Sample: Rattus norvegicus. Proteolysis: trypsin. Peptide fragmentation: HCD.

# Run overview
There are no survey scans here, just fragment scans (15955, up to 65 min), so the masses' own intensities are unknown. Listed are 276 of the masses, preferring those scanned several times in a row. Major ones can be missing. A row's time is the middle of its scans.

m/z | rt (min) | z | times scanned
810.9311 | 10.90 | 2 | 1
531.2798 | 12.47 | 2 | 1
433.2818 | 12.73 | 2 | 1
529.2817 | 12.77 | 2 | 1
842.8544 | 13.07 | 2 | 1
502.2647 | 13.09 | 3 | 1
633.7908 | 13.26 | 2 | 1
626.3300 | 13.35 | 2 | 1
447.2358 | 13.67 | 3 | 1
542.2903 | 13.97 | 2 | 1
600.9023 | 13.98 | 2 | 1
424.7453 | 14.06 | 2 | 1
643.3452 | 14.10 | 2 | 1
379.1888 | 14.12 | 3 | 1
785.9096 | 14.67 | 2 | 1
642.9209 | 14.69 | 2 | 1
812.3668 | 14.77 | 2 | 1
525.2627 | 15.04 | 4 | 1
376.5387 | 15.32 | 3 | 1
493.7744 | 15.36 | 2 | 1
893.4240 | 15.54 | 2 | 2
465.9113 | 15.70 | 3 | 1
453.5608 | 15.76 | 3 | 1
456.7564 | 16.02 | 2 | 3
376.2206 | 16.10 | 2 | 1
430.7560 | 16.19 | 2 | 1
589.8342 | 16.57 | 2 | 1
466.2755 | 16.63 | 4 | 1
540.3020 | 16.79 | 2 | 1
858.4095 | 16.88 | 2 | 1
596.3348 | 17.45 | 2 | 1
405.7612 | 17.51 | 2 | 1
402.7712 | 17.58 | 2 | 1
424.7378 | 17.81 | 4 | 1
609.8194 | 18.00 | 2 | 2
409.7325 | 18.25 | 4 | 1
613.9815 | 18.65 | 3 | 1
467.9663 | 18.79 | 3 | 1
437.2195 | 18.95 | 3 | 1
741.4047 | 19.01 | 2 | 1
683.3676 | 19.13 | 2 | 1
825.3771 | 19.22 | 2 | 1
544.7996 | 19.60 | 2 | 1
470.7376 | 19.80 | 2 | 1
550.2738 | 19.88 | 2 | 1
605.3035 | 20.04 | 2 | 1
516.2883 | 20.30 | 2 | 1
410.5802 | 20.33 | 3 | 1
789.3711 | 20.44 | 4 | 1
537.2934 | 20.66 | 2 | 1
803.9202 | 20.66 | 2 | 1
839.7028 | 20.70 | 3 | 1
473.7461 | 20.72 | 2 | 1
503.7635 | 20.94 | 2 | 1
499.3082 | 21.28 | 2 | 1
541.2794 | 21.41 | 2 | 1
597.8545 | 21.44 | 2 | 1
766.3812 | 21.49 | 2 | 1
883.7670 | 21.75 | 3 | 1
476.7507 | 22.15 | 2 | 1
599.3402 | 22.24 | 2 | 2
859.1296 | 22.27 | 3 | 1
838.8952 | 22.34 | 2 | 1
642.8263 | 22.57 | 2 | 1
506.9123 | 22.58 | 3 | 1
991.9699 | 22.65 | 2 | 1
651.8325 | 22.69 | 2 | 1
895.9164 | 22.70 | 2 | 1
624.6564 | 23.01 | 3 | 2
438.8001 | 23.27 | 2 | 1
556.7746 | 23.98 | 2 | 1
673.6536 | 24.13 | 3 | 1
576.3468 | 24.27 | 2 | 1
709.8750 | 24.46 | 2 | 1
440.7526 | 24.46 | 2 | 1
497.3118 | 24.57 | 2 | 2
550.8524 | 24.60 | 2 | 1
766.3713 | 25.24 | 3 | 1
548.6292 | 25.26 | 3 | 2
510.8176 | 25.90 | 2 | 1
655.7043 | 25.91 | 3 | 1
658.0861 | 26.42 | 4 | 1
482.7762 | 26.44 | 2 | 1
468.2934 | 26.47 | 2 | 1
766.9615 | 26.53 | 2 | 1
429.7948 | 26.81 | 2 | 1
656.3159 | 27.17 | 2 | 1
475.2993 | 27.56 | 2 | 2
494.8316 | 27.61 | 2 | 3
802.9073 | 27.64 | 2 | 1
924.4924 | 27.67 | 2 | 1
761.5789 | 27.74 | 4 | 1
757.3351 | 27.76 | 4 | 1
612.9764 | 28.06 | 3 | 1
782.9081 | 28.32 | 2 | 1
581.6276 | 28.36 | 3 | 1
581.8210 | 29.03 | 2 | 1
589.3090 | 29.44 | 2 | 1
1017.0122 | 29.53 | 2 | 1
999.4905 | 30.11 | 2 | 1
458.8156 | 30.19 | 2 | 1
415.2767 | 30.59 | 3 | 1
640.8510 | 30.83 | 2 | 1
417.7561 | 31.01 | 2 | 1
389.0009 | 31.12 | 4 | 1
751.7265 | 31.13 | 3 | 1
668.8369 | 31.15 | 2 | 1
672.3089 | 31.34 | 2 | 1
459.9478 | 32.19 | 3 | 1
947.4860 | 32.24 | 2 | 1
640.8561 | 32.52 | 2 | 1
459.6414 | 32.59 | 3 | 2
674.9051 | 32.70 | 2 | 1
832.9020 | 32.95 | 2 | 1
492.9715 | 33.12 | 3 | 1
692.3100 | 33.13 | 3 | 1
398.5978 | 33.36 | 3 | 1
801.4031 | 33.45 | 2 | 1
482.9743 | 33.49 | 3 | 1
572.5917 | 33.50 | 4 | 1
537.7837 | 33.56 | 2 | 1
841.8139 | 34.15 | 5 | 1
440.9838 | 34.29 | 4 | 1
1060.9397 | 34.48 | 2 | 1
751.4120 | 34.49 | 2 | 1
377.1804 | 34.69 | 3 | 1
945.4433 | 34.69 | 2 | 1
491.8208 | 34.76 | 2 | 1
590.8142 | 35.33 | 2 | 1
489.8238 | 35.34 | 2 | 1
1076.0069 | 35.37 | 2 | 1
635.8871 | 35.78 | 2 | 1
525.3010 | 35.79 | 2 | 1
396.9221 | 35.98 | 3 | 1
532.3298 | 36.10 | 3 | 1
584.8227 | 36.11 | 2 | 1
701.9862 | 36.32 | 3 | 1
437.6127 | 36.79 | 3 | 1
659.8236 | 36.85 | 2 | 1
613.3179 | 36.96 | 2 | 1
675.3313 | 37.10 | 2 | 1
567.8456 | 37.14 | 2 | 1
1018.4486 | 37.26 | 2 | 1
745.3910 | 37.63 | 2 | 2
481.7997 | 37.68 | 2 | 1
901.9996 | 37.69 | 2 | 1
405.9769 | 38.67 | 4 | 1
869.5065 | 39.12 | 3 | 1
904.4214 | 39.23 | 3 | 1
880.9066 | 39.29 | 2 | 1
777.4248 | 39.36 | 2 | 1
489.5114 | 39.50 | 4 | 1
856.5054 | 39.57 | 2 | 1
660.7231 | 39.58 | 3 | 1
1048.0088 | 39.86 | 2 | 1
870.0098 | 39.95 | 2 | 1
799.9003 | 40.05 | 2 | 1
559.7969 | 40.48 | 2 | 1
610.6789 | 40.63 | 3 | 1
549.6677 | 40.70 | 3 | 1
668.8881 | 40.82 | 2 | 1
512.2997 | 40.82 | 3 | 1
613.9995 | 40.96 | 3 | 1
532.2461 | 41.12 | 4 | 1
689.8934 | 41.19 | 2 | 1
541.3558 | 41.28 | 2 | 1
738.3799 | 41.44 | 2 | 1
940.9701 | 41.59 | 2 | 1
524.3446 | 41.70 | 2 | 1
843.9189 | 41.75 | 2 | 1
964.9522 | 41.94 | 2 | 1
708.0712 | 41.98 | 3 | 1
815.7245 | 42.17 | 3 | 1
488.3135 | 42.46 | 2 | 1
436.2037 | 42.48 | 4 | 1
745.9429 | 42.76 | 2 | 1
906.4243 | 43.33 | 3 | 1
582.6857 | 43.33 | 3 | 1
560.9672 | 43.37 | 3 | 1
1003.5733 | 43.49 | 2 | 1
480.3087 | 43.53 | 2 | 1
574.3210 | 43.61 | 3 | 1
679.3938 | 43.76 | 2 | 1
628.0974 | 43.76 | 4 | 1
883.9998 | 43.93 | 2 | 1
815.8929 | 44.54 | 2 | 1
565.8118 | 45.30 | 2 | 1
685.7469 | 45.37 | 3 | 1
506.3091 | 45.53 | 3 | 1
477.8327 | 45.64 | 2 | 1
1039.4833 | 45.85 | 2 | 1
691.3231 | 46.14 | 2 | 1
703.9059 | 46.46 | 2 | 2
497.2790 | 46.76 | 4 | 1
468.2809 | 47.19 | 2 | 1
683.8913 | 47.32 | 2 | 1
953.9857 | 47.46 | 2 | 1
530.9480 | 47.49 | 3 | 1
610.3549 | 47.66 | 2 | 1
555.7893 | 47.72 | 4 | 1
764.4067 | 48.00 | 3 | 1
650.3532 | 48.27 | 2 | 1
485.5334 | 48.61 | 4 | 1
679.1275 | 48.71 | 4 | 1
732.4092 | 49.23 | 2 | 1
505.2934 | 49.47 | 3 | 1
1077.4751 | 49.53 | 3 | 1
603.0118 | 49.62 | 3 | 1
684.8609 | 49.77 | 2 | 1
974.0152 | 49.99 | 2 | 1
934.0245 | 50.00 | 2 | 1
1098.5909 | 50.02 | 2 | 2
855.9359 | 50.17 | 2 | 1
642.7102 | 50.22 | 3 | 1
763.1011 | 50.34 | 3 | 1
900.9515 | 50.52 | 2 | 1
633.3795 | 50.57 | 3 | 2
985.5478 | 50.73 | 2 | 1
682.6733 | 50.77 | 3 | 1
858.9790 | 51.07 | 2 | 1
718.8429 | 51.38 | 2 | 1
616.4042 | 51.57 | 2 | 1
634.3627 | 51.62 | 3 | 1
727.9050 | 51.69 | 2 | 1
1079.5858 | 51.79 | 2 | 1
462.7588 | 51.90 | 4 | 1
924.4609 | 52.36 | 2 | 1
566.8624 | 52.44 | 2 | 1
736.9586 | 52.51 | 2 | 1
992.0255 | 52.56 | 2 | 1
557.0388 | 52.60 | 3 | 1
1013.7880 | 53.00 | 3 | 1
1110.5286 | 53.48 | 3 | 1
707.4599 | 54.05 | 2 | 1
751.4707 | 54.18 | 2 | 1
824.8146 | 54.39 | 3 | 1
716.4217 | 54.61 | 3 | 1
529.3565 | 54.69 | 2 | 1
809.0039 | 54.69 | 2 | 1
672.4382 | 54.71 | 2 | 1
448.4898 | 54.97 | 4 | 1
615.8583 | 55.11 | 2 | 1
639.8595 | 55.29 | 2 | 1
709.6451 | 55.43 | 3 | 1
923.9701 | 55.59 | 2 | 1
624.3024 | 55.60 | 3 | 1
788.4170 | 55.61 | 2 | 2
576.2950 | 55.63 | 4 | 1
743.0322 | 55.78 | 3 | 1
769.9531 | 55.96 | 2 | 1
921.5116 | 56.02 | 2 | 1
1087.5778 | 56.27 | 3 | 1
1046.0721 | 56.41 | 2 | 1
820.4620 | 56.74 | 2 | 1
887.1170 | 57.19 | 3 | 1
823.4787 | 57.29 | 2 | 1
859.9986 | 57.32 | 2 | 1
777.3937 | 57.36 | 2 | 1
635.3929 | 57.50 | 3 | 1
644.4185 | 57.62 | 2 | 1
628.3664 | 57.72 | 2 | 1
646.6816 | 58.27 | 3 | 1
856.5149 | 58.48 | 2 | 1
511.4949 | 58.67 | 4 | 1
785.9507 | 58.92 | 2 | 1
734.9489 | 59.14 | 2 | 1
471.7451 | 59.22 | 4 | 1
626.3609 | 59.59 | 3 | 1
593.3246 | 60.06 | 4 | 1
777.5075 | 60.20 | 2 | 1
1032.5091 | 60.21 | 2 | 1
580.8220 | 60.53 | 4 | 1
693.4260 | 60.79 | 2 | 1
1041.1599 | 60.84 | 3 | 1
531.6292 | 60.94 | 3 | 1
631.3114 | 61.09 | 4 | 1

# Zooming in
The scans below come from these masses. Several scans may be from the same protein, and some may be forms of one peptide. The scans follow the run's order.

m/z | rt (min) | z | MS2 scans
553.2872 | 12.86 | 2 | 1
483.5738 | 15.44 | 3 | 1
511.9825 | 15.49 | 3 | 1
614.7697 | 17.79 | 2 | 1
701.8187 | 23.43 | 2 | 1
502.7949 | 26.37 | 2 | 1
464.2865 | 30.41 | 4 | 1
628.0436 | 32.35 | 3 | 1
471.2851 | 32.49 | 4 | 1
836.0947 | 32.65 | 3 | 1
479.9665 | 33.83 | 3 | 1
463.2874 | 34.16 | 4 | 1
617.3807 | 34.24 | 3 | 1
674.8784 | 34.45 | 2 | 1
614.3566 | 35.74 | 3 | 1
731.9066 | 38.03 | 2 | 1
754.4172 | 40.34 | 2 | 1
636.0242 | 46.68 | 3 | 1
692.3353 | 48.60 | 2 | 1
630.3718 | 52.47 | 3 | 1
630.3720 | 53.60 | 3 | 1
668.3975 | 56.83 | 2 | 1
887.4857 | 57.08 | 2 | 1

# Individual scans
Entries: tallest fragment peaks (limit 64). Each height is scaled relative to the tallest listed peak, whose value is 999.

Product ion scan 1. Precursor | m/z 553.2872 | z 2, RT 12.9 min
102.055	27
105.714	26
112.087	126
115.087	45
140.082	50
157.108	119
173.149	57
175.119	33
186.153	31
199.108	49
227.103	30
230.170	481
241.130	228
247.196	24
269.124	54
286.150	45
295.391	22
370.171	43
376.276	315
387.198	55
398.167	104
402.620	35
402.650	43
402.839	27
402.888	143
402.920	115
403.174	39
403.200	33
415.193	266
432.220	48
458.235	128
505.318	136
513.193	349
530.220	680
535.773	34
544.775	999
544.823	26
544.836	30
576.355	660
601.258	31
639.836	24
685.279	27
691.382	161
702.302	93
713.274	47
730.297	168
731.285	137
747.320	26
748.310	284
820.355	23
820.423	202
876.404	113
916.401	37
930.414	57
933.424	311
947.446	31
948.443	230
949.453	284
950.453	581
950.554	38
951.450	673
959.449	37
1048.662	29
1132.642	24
Rank 1: REEDAEK[TMT6plex]
Match confidence: very high
Labelled peaks: 544.775 [precursor-NH3^2], 530.220 [b4], 576.355 [y3], 230.170 [intact tag], 513.193 [b4-NH3], 376.276 [y1], 415.193 [b3], 820.423 [y5], 730.297 [b6], 691.382 [y4], 505.318 [y2], 112.087 [imm. R-NH3], 398.167 [b3-NH3], 702.302 [a6], 387.198 [a3], 269.124 [b2-NH3], 713.274 [b6-NH3], 286.150 [b2], 601.258 [b5], 102.055 [imm. E]

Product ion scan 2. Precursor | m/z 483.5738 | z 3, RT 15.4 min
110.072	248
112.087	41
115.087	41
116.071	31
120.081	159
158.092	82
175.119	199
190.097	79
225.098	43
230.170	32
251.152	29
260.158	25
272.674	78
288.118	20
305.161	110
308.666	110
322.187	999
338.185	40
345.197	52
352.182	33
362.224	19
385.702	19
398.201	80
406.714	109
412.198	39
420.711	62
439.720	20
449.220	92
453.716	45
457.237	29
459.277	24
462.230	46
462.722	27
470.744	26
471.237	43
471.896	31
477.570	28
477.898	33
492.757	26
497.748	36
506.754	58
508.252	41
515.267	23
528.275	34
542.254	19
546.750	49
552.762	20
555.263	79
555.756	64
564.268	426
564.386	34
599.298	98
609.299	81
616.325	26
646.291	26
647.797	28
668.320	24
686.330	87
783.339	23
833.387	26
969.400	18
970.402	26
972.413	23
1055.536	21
Rank 1: [TMT6plex]-DRDSHTADFR
Match confidence: very high
Labelled peaks: 322.187 [y2], 564.268 [b8^2], 110.072 [imm. H], 175.119 [y1], 120.081 [imm. F], 308.666 [b3^2], 305.161 [y2-NH3], 599.298 [b3-NH3], 686.330 [b4-NH3], 158.092 [y1-NH3], 609.299 [y5], 555.263 [b8-H2O^2], 555.756 [b8-NH3^2], 420.711 [b5^2], 506.754 [b7^2], 345.197 [b1], 462.230 [b6-H2O^2], 225.098 [SH internal], 471.237 [b6^2], 112.087 [imm. R-NH3], 508.252 [y4], 412.198 [b5-NH3^2], 497.748 [b7-H2O^2], 477.898 [precursor-NH3^3], 352.182 [b4^2], 230.170 [intact tag], 251.152 [b2^2], 477.570 [precursor-H2O^3], 462.722 [b6-NH3^2], 616.325 [b3], 833.387 [y7], 552.762 [y9^2], 288.118 [TAD internal]

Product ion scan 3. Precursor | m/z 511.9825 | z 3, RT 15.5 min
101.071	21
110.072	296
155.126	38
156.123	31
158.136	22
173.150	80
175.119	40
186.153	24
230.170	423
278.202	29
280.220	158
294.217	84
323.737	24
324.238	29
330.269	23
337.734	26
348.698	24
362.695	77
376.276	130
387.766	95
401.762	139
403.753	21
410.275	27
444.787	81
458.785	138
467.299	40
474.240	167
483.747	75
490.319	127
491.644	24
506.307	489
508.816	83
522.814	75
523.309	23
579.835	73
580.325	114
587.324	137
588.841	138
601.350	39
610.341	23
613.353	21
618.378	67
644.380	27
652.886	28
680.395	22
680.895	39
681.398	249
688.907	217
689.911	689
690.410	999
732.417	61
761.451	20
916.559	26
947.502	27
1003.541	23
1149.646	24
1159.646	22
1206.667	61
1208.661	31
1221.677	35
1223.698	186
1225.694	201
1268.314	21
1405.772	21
Rank 1: [TMT6plex]-K[TMT6plex]SQNQNK[TMT6plex]
Match confidence: very high
Labelled peaks: 506.307 [precursor-NH3^3], 230.170 [intact tag], 401.762 [b3^2], 458.785 [b4^2], 376.276 [y1], 490.319 [y2], 294.217 [b1^2], 522.814 [b5^2], 579.835 [b6^2], 618.378 [y3], 732.417 [y4], 601.350 [y3-NH3], 947.502 [y6], 337.734 [b2^2], 916.559 [b4], 101.071 [imm. Q]

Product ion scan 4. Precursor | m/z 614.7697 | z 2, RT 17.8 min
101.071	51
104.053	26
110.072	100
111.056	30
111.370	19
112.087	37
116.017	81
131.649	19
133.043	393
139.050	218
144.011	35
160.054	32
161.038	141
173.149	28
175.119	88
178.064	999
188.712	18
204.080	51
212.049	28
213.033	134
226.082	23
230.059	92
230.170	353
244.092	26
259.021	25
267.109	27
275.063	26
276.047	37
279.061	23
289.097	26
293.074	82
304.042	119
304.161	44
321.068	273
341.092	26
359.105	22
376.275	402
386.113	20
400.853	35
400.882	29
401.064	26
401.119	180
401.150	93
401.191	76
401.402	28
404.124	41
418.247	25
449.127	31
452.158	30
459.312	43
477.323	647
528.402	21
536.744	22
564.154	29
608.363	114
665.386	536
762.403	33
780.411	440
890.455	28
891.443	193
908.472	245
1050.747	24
Rank 1: C[Carbamidomethyl]C[Carbamidomethyl]QDGMTK[TMT6plex]
Match confidence: very high
Labelled peaks: 477.323 [y2], 665.386 [y4], 780.411 [y5], 376.275 [y1], 133.043 [a1], 230.170 [intact tag], 321.068 [b2], 908.472 [y6], 891.443 [y6-NH3], 608.363 [y3], 293.074 [a2], 101.071 [imm. Q], 459.312 [y2-H2O], 404.124 [C[Carbamidomethyl]QD internal], 762.403 [y5-H2O], 449.127 [b3], 564.154 [b4], 890.455 [y6-H2O], 289.097 [C[Carbamidomethyl]Q internal], 244.092 [QD internal], 104.053 [imm. M]

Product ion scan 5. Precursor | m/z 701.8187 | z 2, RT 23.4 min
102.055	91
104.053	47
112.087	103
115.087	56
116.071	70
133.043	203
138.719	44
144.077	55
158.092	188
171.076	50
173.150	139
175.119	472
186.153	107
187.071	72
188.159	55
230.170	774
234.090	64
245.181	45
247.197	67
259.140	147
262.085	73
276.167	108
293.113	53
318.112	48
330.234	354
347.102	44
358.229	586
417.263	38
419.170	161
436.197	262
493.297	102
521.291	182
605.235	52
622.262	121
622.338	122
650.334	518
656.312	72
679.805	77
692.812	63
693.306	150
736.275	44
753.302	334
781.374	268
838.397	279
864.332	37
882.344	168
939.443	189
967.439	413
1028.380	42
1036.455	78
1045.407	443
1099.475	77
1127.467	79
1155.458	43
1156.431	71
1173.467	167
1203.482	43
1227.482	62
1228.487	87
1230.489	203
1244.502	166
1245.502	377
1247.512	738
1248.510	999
Rank 1: [TMT6plex]-QYEMGEC[Carbamidomethyl]TR
Match confidence: very high
Labelled peaks: 230.170 [intact tag], 358.229 [b1], 650.334 [b3], 175.119 [y1], 1045.407 [y8], 967.439 [b6], 330.234 [a1], 753.302 [y6], 838.397 [b5], 781.374 [b4], 436.197 [y3], 133.043 [imm. C(cam)], 939.443 [a6], 158.092 [y1-NH3], 521.291 [b2], 882.344 [y7], 419.170 [y3-NH3], 693.306 [precursor-NH3^2], 259.140 [y2-NH3], 622.338 [a3], 622.262 [y5], 276.167 [y2], 112.087 [imm. R-NH3], 493.297 [a2], 102.055 [imm. E], 1127.467 [b7], 1099.475 [a7], 262.085 [C[Carbamidomethyl]T internal], 187.071 [GE internal], 234.090 [C[Carbamidomethyl]T-CO internal], 692.812 [precursor-H2O^2], 293.113 [YE internal], 605.235 [y5-NH3], 318.112 [EMG internal], 104.053 [imm. M], 347.102 [GEC[Carbamidomethyl] internal], 736.275 [y6-NH3], 1028.380 [y8-NH3], 864.332 [y7-H2O]

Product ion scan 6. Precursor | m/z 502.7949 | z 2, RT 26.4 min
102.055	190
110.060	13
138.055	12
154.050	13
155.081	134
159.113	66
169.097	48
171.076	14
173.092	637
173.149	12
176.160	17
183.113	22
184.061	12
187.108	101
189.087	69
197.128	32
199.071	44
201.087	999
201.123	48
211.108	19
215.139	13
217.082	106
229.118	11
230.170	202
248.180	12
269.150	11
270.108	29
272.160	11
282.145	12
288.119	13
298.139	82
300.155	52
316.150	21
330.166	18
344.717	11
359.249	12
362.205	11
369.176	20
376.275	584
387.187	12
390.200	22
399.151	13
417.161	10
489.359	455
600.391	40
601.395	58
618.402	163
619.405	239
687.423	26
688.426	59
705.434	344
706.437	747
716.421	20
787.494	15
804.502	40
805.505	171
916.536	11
Rank 1: AEVSELK[TMT6plex]
Match confidence: very high
Labelled peaks: 201.087 [b2], 173.092 [a2], 376.275 [y1], 489.359 [y2], 705.434 [y4], 230.170 [intact tag], 102.055 [imm. E], 618.402 [y3], 217.082 [SE internal], 187.108 [VS internal], 298.139 [EVS-H2O internal], 189.087 [SE-CO internal], 159.113 [VS-CO internal], 300.155 [b3], 201.123 [EV-CO internal], 169.097 [VS-H2O internal], 199.071 [SE-H2O internal], 600.391 [y3-H2O], 804.502 [y5], 687.423 [y4-H2O], 316.150 [EVS internal], 369.176 [b4-H2O], 211.108 [EV-H2O internal], 330.166 [SEL internal], 387.187 [b4], 359.249 [y1-NH3], 282.145 [b3-H2O], 272.160 [a3], 229.118 [EV internal]

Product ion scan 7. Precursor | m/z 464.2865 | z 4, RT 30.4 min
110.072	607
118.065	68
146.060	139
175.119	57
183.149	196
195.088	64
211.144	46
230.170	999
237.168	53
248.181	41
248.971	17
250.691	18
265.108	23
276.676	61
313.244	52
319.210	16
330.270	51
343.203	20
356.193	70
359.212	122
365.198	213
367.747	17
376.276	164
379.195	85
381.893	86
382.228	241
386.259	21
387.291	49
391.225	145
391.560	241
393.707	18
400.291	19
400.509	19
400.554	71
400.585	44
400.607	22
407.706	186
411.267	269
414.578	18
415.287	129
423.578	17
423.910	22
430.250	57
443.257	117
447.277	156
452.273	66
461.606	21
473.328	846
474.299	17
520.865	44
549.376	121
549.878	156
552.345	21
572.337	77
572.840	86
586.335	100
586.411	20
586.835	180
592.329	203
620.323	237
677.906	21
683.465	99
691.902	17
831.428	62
Rank 1: [TMT6plex]-EAW[Trp->Kynurenin]HGK[TMT6plex]PLPK[TMT6plex]
Match confidence: high
Labelled peaks: 230.170 [intact tag], 473.328 [y2], 110.072 [imm. H], 620.323 [b3], 592.329 [a3], 183.149 [PL-CO internal], 407.706 [b5^2], 376.276 [y1], 549.878 [y6^2 13C], 391.225 [b6^3], 415.287 [GK[TMT6plex] internal], 359.212 [b1], 549.376 [y6^2], 586.335 [b6^2], 683.465 [y4], 379.195 [b4^2], 195.088 [HG internal], 430.250 [b2], 237.168 [y2^2], 387.291 [GK[TMT6plex]-CO internal], 211.144 [PL internal], 520.865 [y5^2], 423.910 [b7^3 13C], 552.345 [HGK[TMT6plex] internal], 586.411 [y3], 423.578 [b7^3]

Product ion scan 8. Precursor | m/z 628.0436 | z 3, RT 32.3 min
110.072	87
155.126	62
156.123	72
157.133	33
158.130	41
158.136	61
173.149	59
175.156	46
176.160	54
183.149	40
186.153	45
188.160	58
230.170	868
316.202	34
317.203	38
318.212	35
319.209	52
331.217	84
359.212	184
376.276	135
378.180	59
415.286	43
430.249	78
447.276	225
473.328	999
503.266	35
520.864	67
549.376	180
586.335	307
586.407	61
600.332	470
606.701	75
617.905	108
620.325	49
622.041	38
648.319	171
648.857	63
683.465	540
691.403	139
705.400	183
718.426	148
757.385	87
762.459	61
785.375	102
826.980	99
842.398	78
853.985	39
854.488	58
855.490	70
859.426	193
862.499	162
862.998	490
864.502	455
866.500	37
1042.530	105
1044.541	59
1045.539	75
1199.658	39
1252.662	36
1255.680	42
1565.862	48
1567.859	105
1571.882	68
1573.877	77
Against scan 7, this peptide measures about 27.99 Da heavier. The peaks in common include that scan's b1, b2, y1, y2, y3, y4, y5^2 and y6^2. Shifted by that mass, divided by the ion's charge: that scan's b3 to 648.319, b6^2 to 600.332.
Rank 1: [TMT6plex]-EAW[Dioxidation]HGK[TMT6plex]PLPK[TMT6plex]
Match confidence: high
Labelled peaks: 473.328 [y2], 230.170 [intact tag], 683.465 [y4], 600.332 [b6^2], 359.212 [b1], 705.400 [b8^2], 549.376 [y6^2], 648.319 [b3], 718.426 [y8-NH3^2], 376.276 [y1], 617.905 [y7^2], 785.375 [b4], 110.072 [imm. H], 757.385 [a4], 331.217 [a1], 842.398 [b5], 430.249 [b2], 520.864 [y5^2], 648.857 [b7^2], 586.407 [y3], 762.459 [y9^2], 620.325 [a3], 415.286 [GK[TMT6plex] internal], 1199.658 [b6], 622.041 [precursor-H2O^3]

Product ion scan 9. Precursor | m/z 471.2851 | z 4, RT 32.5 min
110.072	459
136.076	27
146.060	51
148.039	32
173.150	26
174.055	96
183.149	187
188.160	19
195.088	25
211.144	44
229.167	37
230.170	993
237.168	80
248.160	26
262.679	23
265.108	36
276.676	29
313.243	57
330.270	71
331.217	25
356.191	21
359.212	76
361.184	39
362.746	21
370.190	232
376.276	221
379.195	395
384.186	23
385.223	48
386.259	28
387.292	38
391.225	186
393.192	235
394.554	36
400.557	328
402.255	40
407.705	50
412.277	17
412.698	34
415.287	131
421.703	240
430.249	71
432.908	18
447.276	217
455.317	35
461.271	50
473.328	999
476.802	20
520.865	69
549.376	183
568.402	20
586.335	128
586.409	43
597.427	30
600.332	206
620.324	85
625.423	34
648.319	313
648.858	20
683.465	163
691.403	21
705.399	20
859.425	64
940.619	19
The same neutral mass as scan 8, at another charge and at about the same time. The peaks in common include scan 8's b7^2, b8^2, y1, y2, y3, y4, y5^2 and y6^2.
Rank 1: [TMT6plex]-EAW[Dioxidation]HGK[TMT6plex]PLPK[TMT6plex]
Match confidence: high
Labelled peaks: 473.328 [y2], 230.170 [intact tag], 110.072 [imm. H], 400.557 [b6^3], 648.319 [b3], 421.703 [b5^2], 393.192 [b4^2], 376.276 [y1], 600.332 [b6^2], 183.149 [PL-CO internal], 549.376 [y6^2], 683.465 [y4], 415.287 [GK[TMT6plex] internal], 620.324 [a3], 237.168 [y2^2], 359.212 [b1], 430.249 [b2], 520.865 [y5^2], 211.144 [PL internal], 586.409 [y3], 402.255 [a2], 387.292 [GK[TMT6plex]-CO internal], 455.317 [y2-H2O], 625.423 [GK[TMT6plex]PL internal], 412.698 [b5-H2O^2], 195.088 [HG internal], 331.217 [a1], 384.186 [b4-H2O^2], 705.399 [b8^2], 568.402 [y3-H2O], 648.858 [b7^2], 432.908 [b7^3], 412.277 [y7^3]

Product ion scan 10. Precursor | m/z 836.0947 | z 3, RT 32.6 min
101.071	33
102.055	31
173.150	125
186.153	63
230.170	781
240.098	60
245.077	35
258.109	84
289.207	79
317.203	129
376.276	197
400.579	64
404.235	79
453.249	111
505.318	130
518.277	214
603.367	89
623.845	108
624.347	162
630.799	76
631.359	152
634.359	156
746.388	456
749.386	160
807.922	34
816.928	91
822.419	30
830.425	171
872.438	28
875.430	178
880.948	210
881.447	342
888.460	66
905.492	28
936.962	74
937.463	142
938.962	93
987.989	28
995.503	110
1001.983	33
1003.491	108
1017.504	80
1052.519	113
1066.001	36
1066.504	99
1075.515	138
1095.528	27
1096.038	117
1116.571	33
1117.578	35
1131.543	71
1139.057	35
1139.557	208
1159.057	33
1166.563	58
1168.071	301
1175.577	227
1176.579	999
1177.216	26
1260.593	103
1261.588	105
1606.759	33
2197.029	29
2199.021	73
Rank 1: [TMT6plex]-SSNLDEQQELVERDEEK[TMT6plex]
Match confidence: very high
Labelled peaks: 230.170 [intact tag], 746.388 [b5], 881.447 [y12^2 13C], 518.277 [b3], 880.948 [y12^2], 376.276 [y1], 875.430 [b6], 830.425 [precursor-NH3^3], 624.347 [y8^2 13C], 749.386 [y4], 634.359 [y3], 631.359 [b4], 937.463 [b14^2 13C], 505.318 [y2], 317.203 [b1], 453.249 [y5^2], 623.845 [y8^2], 1003.491 [b7], 1261.588 [b9 13C], 1260.593 [b9], 603.367 [a4], 1017.504 [y6-NH3], 404.235 [b2], 289.207 [a1], 936.962 [b14^2], 1131.543 [b8], 888.460 [y5-NH3], 1066.001 [b16^2], 1117.578 [y7-NH3 13C], 807.922 [y11-NH3^2], 101.071 [imm. Q], 1116.571 [y7-NH3], 102.055 [imm. E], 905.492 [y5], 872.438 [y12-NH3^2], 1095.528 [y16^2]

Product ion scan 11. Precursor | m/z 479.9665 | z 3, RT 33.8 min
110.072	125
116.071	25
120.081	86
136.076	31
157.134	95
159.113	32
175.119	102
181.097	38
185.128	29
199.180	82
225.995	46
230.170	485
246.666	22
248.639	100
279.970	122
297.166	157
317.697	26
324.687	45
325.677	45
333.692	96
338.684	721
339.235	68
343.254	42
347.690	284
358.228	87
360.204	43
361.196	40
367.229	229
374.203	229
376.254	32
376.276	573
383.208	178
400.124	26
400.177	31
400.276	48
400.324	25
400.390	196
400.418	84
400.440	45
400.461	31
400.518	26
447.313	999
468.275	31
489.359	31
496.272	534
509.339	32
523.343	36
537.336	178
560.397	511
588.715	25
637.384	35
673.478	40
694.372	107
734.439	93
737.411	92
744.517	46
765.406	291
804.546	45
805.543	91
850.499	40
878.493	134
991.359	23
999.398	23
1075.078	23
Rank 1: [TMT6plex]-HQ[Deamidated]PTAIIAK[TMT6plex]
Match confidence: very high
Labelled peaks: 447.313 [y2], 338.684 [b4-H2O^2], 376.276 [y1], 496.272 [b2], 560.397 [y3], 230.170 [intact tag], 765.406 [b5], 347.690 [b4^2], 374.203 [b5-H2O^2], 367.229 [b1], 383.208 [b5^2], 297.166 [b3^2], 878.493 [b6], 110.072 [imm. H], 694.372 [b4], 248.639 [b2^2], 157.134 [AI-CO internal], 737.411 [a5], 339.235 [a1], 744.517 [y5], 850.499 [a6], 673.478 [y4], 468.275 [a2], 185.128 [AI internal]

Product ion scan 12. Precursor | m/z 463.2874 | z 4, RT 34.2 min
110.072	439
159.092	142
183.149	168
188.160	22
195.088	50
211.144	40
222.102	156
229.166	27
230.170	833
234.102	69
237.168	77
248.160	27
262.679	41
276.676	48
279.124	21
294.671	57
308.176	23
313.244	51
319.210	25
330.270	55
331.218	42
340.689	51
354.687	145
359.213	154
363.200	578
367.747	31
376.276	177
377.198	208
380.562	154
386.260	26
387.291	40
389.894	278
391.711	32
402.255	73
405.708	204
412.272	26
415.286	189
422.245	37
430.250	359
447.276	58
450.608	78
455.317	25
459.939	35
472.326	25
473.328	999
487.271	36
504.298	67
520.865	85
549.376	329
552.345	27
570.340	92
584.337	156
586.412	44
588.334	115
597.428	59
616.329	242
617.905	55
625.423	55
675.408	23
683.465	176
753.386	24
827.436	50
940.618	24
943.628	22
Against scan 7, the neutral mass is about 4.00 Da lighter. Recurring here: scan 7's b2, y1, y2, y2^2, y3, y4, y5^2 and y6^2. Moved by the same mass, divided by the ion's charge: scan 7's b3 to 616.329, b4^2 to 377.198, b5^2 to 405.708, b6^2 to 584.337, b6^3 to 389.894.
Rank 1: [TMT6plex]-EAWHGK[TMT6plex]PLPK[TMT6plex]
Match confidence: very high
Labelled peaks: 473.328 [y2], 230.170 [intact tag], 110.072 [imm. H], 430.250 [b2], 549.376 [y6^2], 389.894 [b6^3], 616.329 [b3], 377.198 [b4^2], 405.708 [b5^2], 415.286 [GK[TMT6plex] internal], 376.276 [y1], 683.465 [y4], 183.149 [PL-CO internal], 584.337 [b6^2], 359.213 [b1], 159.092 [imm. W], 588.334 [a3], 520.865 [y5^2], 237.168 [y2^2], 402.255 [a2], 617.905 [y7^2], 625.423 [GK[TMT6plex]PL internal], 195.088 [HG internal], 586.412 [y3], 331.218 [a1], 387.291 [GK[TMT6plex]-CO internal], 211.144 [PL internal], 422.245 [b7^3], 459.939 [b8^3], 552.345 [HGK[TMT6plex] internal], 412.272 [y7^3], 455.317 [y2-H2O], 753.386 [b4]

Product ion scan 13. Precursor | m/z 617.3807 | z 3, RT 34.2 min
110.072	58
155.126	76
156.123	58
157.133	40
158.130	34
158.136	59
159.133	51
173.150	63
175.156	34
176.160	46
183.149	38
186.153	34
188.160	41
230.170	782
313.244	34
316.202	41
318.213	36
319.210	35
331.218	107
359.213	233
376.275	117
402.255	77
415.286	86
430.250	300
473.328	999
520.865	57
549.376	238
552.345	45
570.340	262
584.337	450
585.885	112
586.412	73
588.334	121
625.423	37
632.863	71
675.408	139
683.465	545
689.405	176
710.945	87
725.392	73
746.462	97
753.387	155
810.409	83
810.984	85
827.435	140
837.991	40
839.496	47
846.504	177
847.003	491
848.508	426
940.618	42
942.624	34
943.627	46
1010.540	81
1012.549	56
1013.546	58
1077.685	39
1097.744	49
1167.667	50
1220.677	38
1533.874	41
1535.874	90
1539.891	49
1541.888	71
Same neutral mass as scan 12, in a different charge state and at about the same time. Recurring here: that scan's b4, b6^2, y1, y2, y3, y4, y5^2 and y6^2.
Rank 1: [TMT6plex]-EAWHGK[TMT6plex]PLPK[TMT6plex]
Match confidence: very high
Labelled peaks: 473.328 [y2], 230.170 [intact tag], 683.465 [y4], 584.337 [b6^2], 430.250 [b2], 549.376 [y6^2], 359.213 [b1], 689.405 [b8^2], 753.387 [b4], 588.334 [a3], 376.275 [y1], 331.218 [a1], 746.462 [y9^2], 710.945 [y8^2], 415.286 [GK[TMT6plex] internal], 810.409 [b5], 402.255 [a2], 586.412 [y3], 725.392 [a4], 632.863 [b7^2], 110.072 [imm. H], 520.865 [y5^2], 1167.667 [b6], 1097.744 [y6], 552.345 [HGK[TMT6plex] internal], 625.423 [GK[TMT6plex]PL internal]

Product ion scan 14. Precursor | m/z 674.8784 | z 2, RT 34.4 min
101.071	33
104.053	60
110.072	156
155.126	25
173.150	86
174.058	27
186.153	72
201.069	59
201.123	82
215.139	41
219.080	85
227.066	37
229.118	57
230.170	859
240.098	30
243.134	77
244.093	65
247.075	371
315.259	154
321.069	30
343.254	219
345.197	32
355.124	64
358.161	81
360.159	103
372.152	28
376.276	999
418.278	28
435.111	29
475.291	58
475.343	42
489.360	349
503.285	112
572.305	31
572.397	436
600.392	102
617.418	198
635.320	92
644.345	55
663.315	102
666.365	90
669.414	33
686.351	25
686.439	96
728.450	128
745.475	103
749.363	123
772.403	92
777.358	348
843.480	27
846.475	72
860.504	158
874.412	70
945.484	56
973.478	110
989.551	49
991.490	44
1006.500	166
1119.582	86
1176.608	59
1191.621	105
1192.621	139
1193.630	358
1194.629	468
Rank 1: [TMT6plex]-LC[Carbamidomethyl]C[Carbamidomethyl]NPVK[TMT6plex]
Match confidence: very high
Labelled peaks: 376.276 [y1], 230.170 [intact tag], 572.397 [y3], 777.358 [b4], 343.254 [b1], 1006.500 [y6], 315.259 [a1], 749.363 [a4], 503.285 [b2], 973.478 [b6], 663.315 [b3], 686.439 [y4], 635.320 [a3], 666.365 [precursor-NH3^2], 846.475 [y5], 874.412 [b5], 475.291 [a2], 945.484 [a6], 475.343 [y2], 669.414 [y4-NH3], 435.111 [C[Carbamidomethyl]C[Carbamidomethyl]N internal]

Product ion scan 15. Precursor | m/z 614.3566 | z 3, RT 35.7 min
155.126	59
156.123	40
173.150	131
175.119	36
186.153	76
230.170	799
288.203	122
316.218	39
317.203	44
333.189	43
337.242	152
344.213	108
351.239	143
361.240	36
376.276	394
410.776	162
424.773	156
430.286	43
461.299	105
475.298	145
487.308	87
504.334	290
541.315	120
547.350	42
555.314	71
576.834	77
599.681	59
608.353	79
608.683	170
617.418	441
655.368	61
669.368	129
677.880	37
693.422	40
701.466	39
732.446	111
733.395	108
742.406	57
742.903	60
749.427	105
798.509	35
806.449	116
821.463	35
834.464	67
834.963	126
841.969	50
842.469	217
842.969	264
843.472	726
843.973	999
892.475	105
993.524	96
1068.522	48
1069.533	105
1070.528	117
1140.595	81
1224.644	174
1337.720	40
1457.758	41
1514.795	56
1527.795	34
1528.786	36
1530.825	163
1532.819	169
Rank 1: [TMT6plex]-NK[TMT6plex]FTC[Carbamidomethyl]DIQK[TMT6plex]
Match confidence: very high
Labelled peaks: 230.170 [intact tag], 617.418 [y3], 376.276 [y1], 504.334 [y2], 1224.644 [b6], 608.683 [precursor-NH3^3], 424.773 [b3^2], 475.298 [b4^2], 351.239 [b2^2], 669.368 [b7^2], 732.446 [y4], 344.213 [b1], 733.395 [b8^2], 892.475 [y5], 749.427 [y8^2], 993.524 [y6], 487.308 [y2-NH3], 1140.595 [y7], 608.353 [precursor-H2O^3], 555.314 [b5^2], 1337.720 [b7], 316.218 [a1], 701.466 [b2]

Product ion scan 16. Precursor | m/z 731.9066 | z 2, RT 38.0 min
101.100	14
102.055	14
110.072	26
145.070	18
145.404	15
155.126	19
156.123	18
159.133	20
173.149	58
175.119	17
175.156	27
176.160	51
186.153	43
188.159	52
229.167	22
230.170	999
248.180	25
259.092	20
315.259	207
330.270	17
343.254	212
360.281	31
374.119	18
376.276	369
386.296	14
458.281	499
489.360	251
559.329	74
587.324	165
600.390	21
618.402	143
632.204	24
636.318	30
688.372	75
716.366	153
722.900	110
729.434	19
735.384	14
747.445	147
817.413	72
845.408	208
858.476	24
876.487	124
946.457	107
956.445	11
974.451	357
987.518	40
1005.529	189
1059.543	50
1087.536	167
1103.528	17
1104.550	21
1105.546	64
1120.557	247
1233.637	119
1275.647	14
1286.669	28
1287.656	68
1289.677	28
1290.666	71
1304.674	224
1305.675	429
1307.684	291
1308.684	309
Rank 1: [TMT6plex]-IDEEEELK[TMT6plex]
Match confidence: very high
Labelled peaks: 230.170 [intact tag], 458.281 [b2], 376.276 [y1], 974.451 [b6], 489.360 [y2], 1120.557 [y7], 343.254 [b1], 845.408 [b5], 315.259 [a1], 1005.529 [y6], 1087.536 [b7], 587.324 [b3], 716.366 [b4], 747.445 [y4], 618.402 [y3], 876.487 [y5], 722.900 [precursor-H2O^2], 946.457 [a6], 688.372 [a4], 559.329 [a3], 817.413 [a5], 1059.543 [a7], 987.518 [y6-H2O], 858.476 [y5-H2O], 600.390 [y3-H2O], 259.092 [EE internal], 729.434 [y4-H2O], 374.119 [DEE internal], 1103.528 [y7-NH3], 102.055 [imm. E], 956.445 [b6-H2O]

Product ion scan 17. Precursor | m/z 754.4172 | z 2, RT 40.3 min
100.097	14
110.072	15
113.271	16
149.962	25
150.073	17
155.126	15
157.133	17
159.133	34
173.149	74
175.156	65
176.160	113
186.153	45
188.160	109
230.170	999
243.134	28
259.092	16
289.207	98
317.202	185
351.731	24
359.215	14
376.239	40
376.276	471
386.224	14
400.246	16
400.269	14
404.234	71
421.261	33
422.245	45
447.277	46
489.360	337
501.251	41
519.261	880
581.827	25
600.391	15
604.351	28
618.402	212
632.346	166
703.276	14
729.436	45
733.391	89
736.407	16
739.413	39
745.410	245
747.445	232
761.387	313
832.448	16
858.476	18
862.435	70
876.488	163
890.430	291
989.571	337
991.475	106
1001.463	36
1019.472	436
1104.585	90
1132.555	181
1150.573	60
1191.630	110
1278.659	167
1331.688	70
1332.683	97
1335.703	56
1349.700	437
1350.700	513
Rank 1: [TMT6plex]-SSDLEEELK[TMT6plex]
Match confidence: very high
Labelled peaks: 230.170 [intact tag], 519.261 [b3], 376.276 [y1], 1019.472 [b7], 489.360 [y2], 989.571 [y6], 761.387 [b5], 890.430 [b6], 745.410 [precursor-H2O^2], 747.445 [y4], 618.402 [y3], 317.202 [b1], 1132.555 [b8], 632.346 [b4], 876.488 [y5], 1191.630 [y8], 991.475 [a7], 289.207 [a1], 733.391 [a5], 404.234 [b2], 862.435 [a6], 729.436 [y4-H2O], 501.251 [b3-H2O], 376.239 [a2], 1001.463 [b7-H2O], 243.134 [LE internal], 604.351 [a4], 858.476 [y5-H2O], 259.092 [EE internal], 600.391 [y3-H2O], 386.224 [b2-H2O]

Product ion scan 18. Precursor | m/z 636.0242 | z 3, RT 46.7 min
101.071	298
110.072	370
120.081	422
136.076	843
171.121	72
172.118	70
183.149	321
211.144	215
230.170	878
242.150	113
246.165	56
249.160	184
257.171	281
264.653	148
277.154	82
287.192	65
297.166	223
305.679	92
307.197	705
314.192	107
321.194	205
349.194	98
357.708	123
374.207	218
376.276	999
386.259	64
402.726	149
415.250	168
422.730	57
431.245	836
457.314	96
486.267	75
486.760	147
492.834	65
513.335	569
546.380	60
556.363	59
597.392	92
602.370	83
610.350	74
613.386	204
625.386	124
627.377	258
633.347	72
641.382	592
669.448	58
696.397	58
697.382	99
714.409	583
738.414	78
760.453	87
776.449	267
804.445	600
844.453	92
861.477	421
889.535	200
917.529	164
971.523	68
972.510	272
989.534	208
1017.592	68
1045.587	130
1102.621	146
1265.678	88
Rank 1: [TMT6plex]-GQP[Oxidation]IYIQFSNHK[TMT6plex]
Match confidence: moderate
Labelled peaks: 376.276 [y1], 230.170 [intact tag], 136.076 [imm. Y], 431.245 [y5^2], 804.445 [b5], 641.382 [b4], 714.409 [y4], 513.335 [y2], 120.081 [imm. F], 861.477 [y5], 110.072 [imm. H], 101.071 [imm. Q], 257.171 [y2^2], 972.510 [y6-NH3], 776.449 [a5], 627.377 [y3], 989.534 [y6], 613.386 [a4], 889.535 [a6], 249.160 [IY-CO internal], 415.250 [b2], 917.529 [b6], 486.760 [y6-NH3^2], 1102.621 [y7], 1045.587 [b7], 357.708 [y4^2], 242.150 [IQ internal], 314.192 [y3^2], 697.382 [y4-NH3], 349.194 [y4-NH3^2], 305.679 [y3-NH3^2], 844.453 [y5-NH3], 1265.678 [y8], 277.154 [IY internal], 486.267 [y6-H2O^2], 610.350 [y3-NH3], 633.347 [y8^2], 971.523 [y6-H2O], 1017.592 [a7], 287.192 [b1], 696.397 [y4-H2O], 422.730 [y5-NH3^2]

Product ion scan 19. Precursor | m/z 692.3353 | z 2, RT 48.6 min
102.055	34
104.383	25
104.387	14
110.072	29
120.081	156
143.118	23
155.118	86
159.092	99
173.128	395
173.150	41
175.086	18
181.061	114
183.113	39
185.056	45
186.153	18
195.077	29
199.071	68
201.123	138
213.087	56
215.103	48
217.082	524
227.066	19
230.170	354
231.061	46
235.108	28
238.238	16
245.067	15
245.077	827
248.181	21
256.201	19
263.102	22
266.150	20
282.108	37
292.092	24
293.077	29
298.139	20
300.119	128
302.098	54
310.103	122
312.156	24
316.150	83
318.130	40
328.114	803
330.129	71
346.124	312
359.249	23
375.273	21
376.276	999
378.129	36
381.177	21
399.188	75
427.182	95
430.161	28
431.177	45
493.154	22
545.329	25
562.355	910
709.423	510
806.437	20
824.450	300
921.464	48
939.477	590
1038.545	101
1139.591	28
Rank 1: DETVDDFWK[TMT6plex]
Match confidence: very high
Labelled peaks: 376.276 [y1], 562.355 [y2], 245.077 [b2], 328.114 [b3-H2O], 939.477 [y5], 217.082 [a2], 709.423 [y3], 173.128 [TV-CO internal], 230.170 [intact tag], 346.124 [b3], 824.450 [y4], 120.081 [imm. F], 201.123 [TV internal], 1038.545 [y6], 159.092 [imm. W], 427.182 [b4-H2O], 316.150 [TVD internal], 330.129 [VDD internal], 215.103 [VD internal], 921.464 [y5-H2O], 231.061 [DD internal], 431.177 [TVDD internal], 318.130 [a3], 183.113 [TV-H2O internal], 378.129 [DDF internal], 102.055 [imm. E], 1139.591 [y7], 235.108 [DF-CO internal], 545.329 [y2-NH3], 359.249 [y1-NH3], 263.102 [DF internal], 298.139 [TVD-H2O internal], 806.437 [y4-H2O], 227.066 [b2-H2O]

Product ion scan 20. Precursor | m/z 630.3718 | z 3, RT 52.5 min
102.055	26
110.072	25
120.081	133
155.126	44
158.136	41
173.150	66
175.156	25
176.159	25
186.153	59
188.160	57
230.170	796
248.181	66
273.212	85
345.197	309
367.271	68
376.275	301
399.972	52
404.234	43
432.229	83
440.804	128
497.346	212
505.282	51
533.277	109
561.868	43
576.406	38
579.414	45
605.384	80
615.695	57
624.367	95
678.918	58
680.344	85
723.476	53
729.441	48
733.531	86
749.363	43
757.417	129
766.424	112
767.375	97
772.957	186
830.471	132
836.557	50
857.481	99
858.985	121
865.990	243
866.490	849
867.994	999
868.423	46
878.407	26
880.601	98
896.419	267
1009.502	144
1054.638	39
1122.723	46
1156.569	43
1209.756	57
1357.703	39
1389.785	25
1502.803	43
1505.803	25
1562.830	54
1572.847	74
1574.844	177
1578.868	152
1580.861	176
Rank 1: [TMT6plex]-N[Deamidated]STFSELFK[TMT6plex]K[TMT6plex]
Match confidence: very high
Labelled peaks: 230.170 [intact tag], 345.197 [b1], 376.275 [y1], 896.419 [b6], 497.346 [y4^2], 772.957 [y9^2], 1009.502 [b7], 120.081 [imm. F], 757.417 [b9^2], 440.804 [y3^2], 533.277 [b3], 880.601 [y3], 767.375 [b5], 624.367 [precursor-H2O^3], 733.531 [y2], 680.344 [b4], 432.229 [b2], 605.384 [y6^2], 367.271 [y2^2], 678.918 [y7^2], 1209.756 [y6], 505.282 [a3], 729.441 [y8^2], 868.423 [a6], 1122.723 [y5], 561.868 [y5^2], 1156.569 [b8], 404.234 [a2], 749.363 [b5-H2O], 102.055 [imm. E], 878.407 [b6-H2O]

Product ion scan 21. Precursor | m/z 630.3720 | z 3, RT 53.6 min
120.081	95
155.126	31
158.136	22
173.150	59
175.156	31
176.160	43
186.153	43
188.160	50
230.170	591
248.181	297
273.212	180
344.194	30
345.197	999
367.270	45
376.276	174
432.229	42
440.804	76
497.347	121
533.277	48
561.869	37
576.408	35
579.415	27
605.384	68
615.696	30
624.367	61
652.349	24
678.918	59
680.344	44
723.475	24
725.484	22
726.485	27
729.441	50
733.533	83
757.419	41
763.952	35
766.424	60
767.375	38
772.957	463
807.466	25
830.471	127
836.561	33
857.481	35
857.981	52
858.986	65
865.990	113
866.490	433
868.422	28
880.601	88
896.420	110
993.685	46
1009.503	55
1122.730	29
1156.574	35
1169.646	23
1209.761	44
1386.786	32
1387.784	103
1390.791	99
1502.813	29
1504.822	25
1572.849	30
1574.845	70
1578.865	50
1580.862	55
Same precursor as scan 20. The peaks in common include that scan's y4^2, y5, y5^2, y6, y6^2, y7^2, y8^2 and y9^2.
Rank 1: [TMT6plex]-N[Deamidated]STFSELFK[TMT6plex]K[TMT6plex]
Match confidence: very high
Labelled peaks: 345.197 [b1], 230.170 [intact tag], 772.957 [y9^2], 376.276 [y1], 497.347 [y4^2], 896.420 [b6], 120.081 [imm. F], 880.601 [y3], 733.533 [y2], 440.804 [y3^2], 605.384 [y6^2], 624.367 [precursor-H2O^3], 678.918 [y7^2], 1009.503 [b7], 729.441 [y8^2], 533.277 [b3], 993.685 [y4], 367.270 [y2^2], 1209.761 [y6], 680.344 [b4], 432.229 [b2], 757.419 [b9^2], 767.375 [b5], 561.869 [y5^2], 1156.574 [b8], 763.952 [y9-H2O^2], 1122.730 [y5], 868.422 [a6], 652.349 [a4]

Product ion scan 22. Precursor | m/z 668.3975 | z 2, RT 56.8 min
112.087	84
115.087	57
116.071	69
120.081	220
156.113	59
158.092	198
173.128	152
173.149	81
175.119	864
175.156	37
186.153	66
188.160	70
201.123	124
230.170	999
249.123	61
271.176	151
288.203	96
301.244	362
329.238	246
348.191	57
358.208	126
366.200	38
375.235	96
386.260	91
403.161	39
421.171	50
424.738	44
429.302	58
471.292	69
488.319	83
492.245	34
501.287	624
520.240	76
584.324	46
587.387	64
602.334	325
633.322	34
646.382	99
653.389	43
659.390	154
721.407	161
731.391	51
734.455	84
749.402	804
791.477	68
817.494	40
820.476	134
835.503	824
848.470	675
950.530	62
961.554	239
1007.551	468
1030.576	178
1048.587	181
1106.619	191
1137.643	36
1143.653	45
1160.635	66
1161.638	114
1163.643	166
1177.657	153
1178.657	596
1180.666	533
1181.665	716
Rank 1: [TMT6plex]-VGDTFVLSLR
Match confidence: very high
Labelled peaks: 230.170 [intact tag], 175.119 [y1], 835.503 [y7], 749.402 [b5], 848.470 [b6], 501.287 [b3], 1007.551 [y9], 301.244 [a1], 602.334 [b4], 329.238 [b1], 961.554 [b7], 120.081 [imm. F], 158.092 [y1-NH3], 1048.587 [b8], 1030.576 [b8-H2O], 721.407 [a5], 659.390 [precursor-H2O^2], 173.128 [LS-CO internal], 271.176 [y2-NH3], 820.476 [a6], 358.208 [y3-NH3], 201.123 [LS internal], 288.203 [y2], 375.235 [y3], 386.260 [b2], 112.087 [imm. R-NH3], 734.455 [y6], 488.319 [y4], 471.292 [y4-NH3], 587.387 [y5], 950.530 [y8], 249.123 [TF internal], 348.191 [TFV internal], 731.391 [b5-H2O], 421.171 [GDTF internal], 584.324 [b4-H2O], 1143.653 [b9-H2O], 817.494 [y7-H2O]

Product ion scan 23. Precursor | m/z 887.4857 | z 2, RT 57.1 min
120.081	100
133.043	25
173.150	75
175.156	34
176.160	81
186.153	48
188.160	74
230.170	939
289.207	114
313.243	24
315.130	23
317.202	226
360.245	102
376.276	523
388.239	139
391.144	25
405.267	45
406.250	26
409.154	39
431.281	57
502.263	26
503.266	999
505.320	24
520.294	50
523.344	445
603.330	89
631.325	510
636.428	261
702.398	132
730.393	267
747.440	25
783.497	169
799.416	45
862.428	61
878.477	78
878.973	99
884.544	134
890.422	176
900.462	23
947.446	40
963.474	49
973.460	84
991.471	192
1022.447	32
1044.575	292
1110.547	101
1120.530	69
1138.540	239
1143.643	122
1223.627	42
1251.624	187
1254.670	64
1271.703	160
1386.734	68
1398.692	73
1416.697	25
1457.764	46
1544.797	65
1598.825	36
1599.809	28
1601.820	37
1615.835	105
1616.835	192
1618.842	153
Rank 1: [TMT6plex]-SADQVC[Carbamidomethyl]TFLFK[TMT6plex]
Match confidence: very high
Labelled peaks: 503.266 [b3], 230.170 [intact tag], 376.276 [y1], 631.325 [b4], 523.344 [y2], 1044.575 [y6], 730.393 [b5], 636.428 [y3], 1138.540 [b8], 317.202 [b1], 991.471 [b7], 1251.624 [b9], 890.422 [b6], 783.497 [y4], 1271.703 [y8], 388.239 [b2], 884.544 [y5], 702.398 [a5], 1143.643 [y7], 289.207 [a1], 360.245 [a2], 1110.547 [a8], 120.081 [imm. F], 878.973 [precursor-NH3^2], 603.330 [a4], 973.460 [b7-H2O], 878.477 [precursor-H2O^2], 1398.692 [b10], 1120.530 [b8-H2O], 1386.734 [y9], 1254.670 [y8-NH3], 862.428 [a6], 963.474 [a7], 1457.764 [y10], 1223.627 [a9], 409.154 [C[Carbamidomethyl]TF internal], 133.043 [imm. C(cam)], 391.144 [C[Carbamidomethyl]TF-H2O internal], 315.130 [ADQ internal]

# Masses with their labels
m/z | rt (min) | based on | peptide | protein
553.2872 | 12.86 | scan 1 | REEDAEK[TMT6plex] | U2af1
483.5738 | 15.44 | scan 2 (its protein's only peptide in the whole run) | [TMT6plex]-DRDSHTADFR | Rbm6 (rests on one peptide)
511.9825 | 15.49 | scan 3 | [TMT6plex]-K[TMT6plex]SQNQNK[TMT6plex] | Ptprc
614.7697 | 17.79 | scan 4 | C[Carbamidomethyl]C[Carbamidomethyl]QDGMTK[TMT6plex] | C4
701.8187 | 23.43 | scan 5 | [TMT6plex]-QYEMGEC[Carbamidomethyl]TR | U2af1
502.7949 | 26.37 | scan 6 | AEVSELK[TMT6plex] | Tpm4
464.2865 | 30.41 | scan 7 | [TMT6plex]-EAW[Trp->Kynurenin]HGK[TMT6plex]PLPK[TMT6plex] | Tkt
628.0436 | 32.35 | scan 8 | [TMT6plex]-EAW[Dioxidation]HGK[TMT6plex]PLPK[TMT6plex] | Tkt
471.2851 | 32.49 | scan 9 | [TMT6plex]-EAW[Dioxidation]HGK[TMT6plex]PLPK[TMT6plex] | Tkt
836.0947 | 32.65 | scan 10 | [TMT6plex]-SSNLDEQQELVERDEEK[TMT6plex] | Ptprc
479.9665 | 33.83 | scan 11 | [TMT6plex]-HQ[Deamidated]PTAIIAK[TMT6plex] | Tkt
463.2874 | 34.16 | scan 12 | [TMT6plex]-EAWHGK[TMT6plex]PLPK[TMT6plex] | Tkt
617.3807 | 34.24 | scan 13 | [TMT6plex]-EAWHGK[TMT6plex]PLPK[TMT6plex] | Tkt
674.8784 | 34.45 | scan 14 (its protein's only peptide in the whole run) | [TMT6plex]-LC[Carbamidomethyl]C[Carbamidomethyl]NPVK[TMT6plex] | Sirt1 (rests on one peptide)
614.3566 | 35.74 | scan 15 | [TMT6plex]-NK[TMT6plex]FTC[Carbamidomethyl]DIQK[TMT6plex] | Ptprc
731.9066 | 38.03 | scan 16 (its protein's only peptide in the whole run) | [TMT6plex]-IDEEEELK[TMT6plex] | Immunoreceptor Ly49si1 (A0A0G2K4E0) (rests on one peptide)
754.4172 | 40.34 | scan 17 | [TMT6plex]-SSDLEEELK[TMT6plex] | Tpm4
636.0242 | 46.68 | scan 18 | [TMT6plex]-GQP[Oxidation]IYIQFSNHK[TMT6plex] (uncertain) | Ptbp1, if the peptide is right
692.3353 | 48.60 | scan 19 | DETVDDFWK[TMT6plex] | Ptprc
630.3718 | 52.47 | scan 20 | [TMT6plex]-N[Deamidated]STFSELFK[TMT6plex]K[TMT6plex] | Tkt
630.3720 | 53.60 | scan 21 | [TMT6plex]-N[Deamidated]STFSELFK[TMT6plex]K[TMT6plex] | Tkt
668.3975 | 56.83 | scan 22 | [TMT6plex]-VGDTFVLSLR | C4
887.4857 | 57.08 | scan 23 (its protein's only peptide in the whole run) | [TMT6plex]-SADQVC[Carbamidomethyl]TFLFK[TMT6plex] | Rnf113a2 (rests on one peptide)

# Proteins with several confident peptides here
- Scans 1 and 5: 2 peptides of U2 small nuclear RNA auxiliary factor 1 (U2af1, A0A8I5ZV21). These scans cover residues 120-126 and 158-166 of its 240 residues.
- Scans 3, 10, 15 and 19: 4 peptides of Receptor-type tyrosine-protein phosphatase C (Ptprc, P04157). These scans cover residues 293-301, 578-594, 643-649 and 699-707 of its 1273 residues.
- Scans 4 and 22: 2 peptides of Complement C4 (C4, P08649). These scans cover residues 482-491 and 700-707 of its 1737 residues.
- Scans 6 and 17: 2 peptides of Tropomyosin alpha-4 chain (Tpm4, P09495). These scans cover residues 147-162 of its 248 residues.
- Scans 7, 8, 9, 11, 12, 13, 20 and 21: 3 peptides of Transketolase (Tkt, P50137). These scans cover residues 233-241, 255-264 and 344-353 of its 623 residues.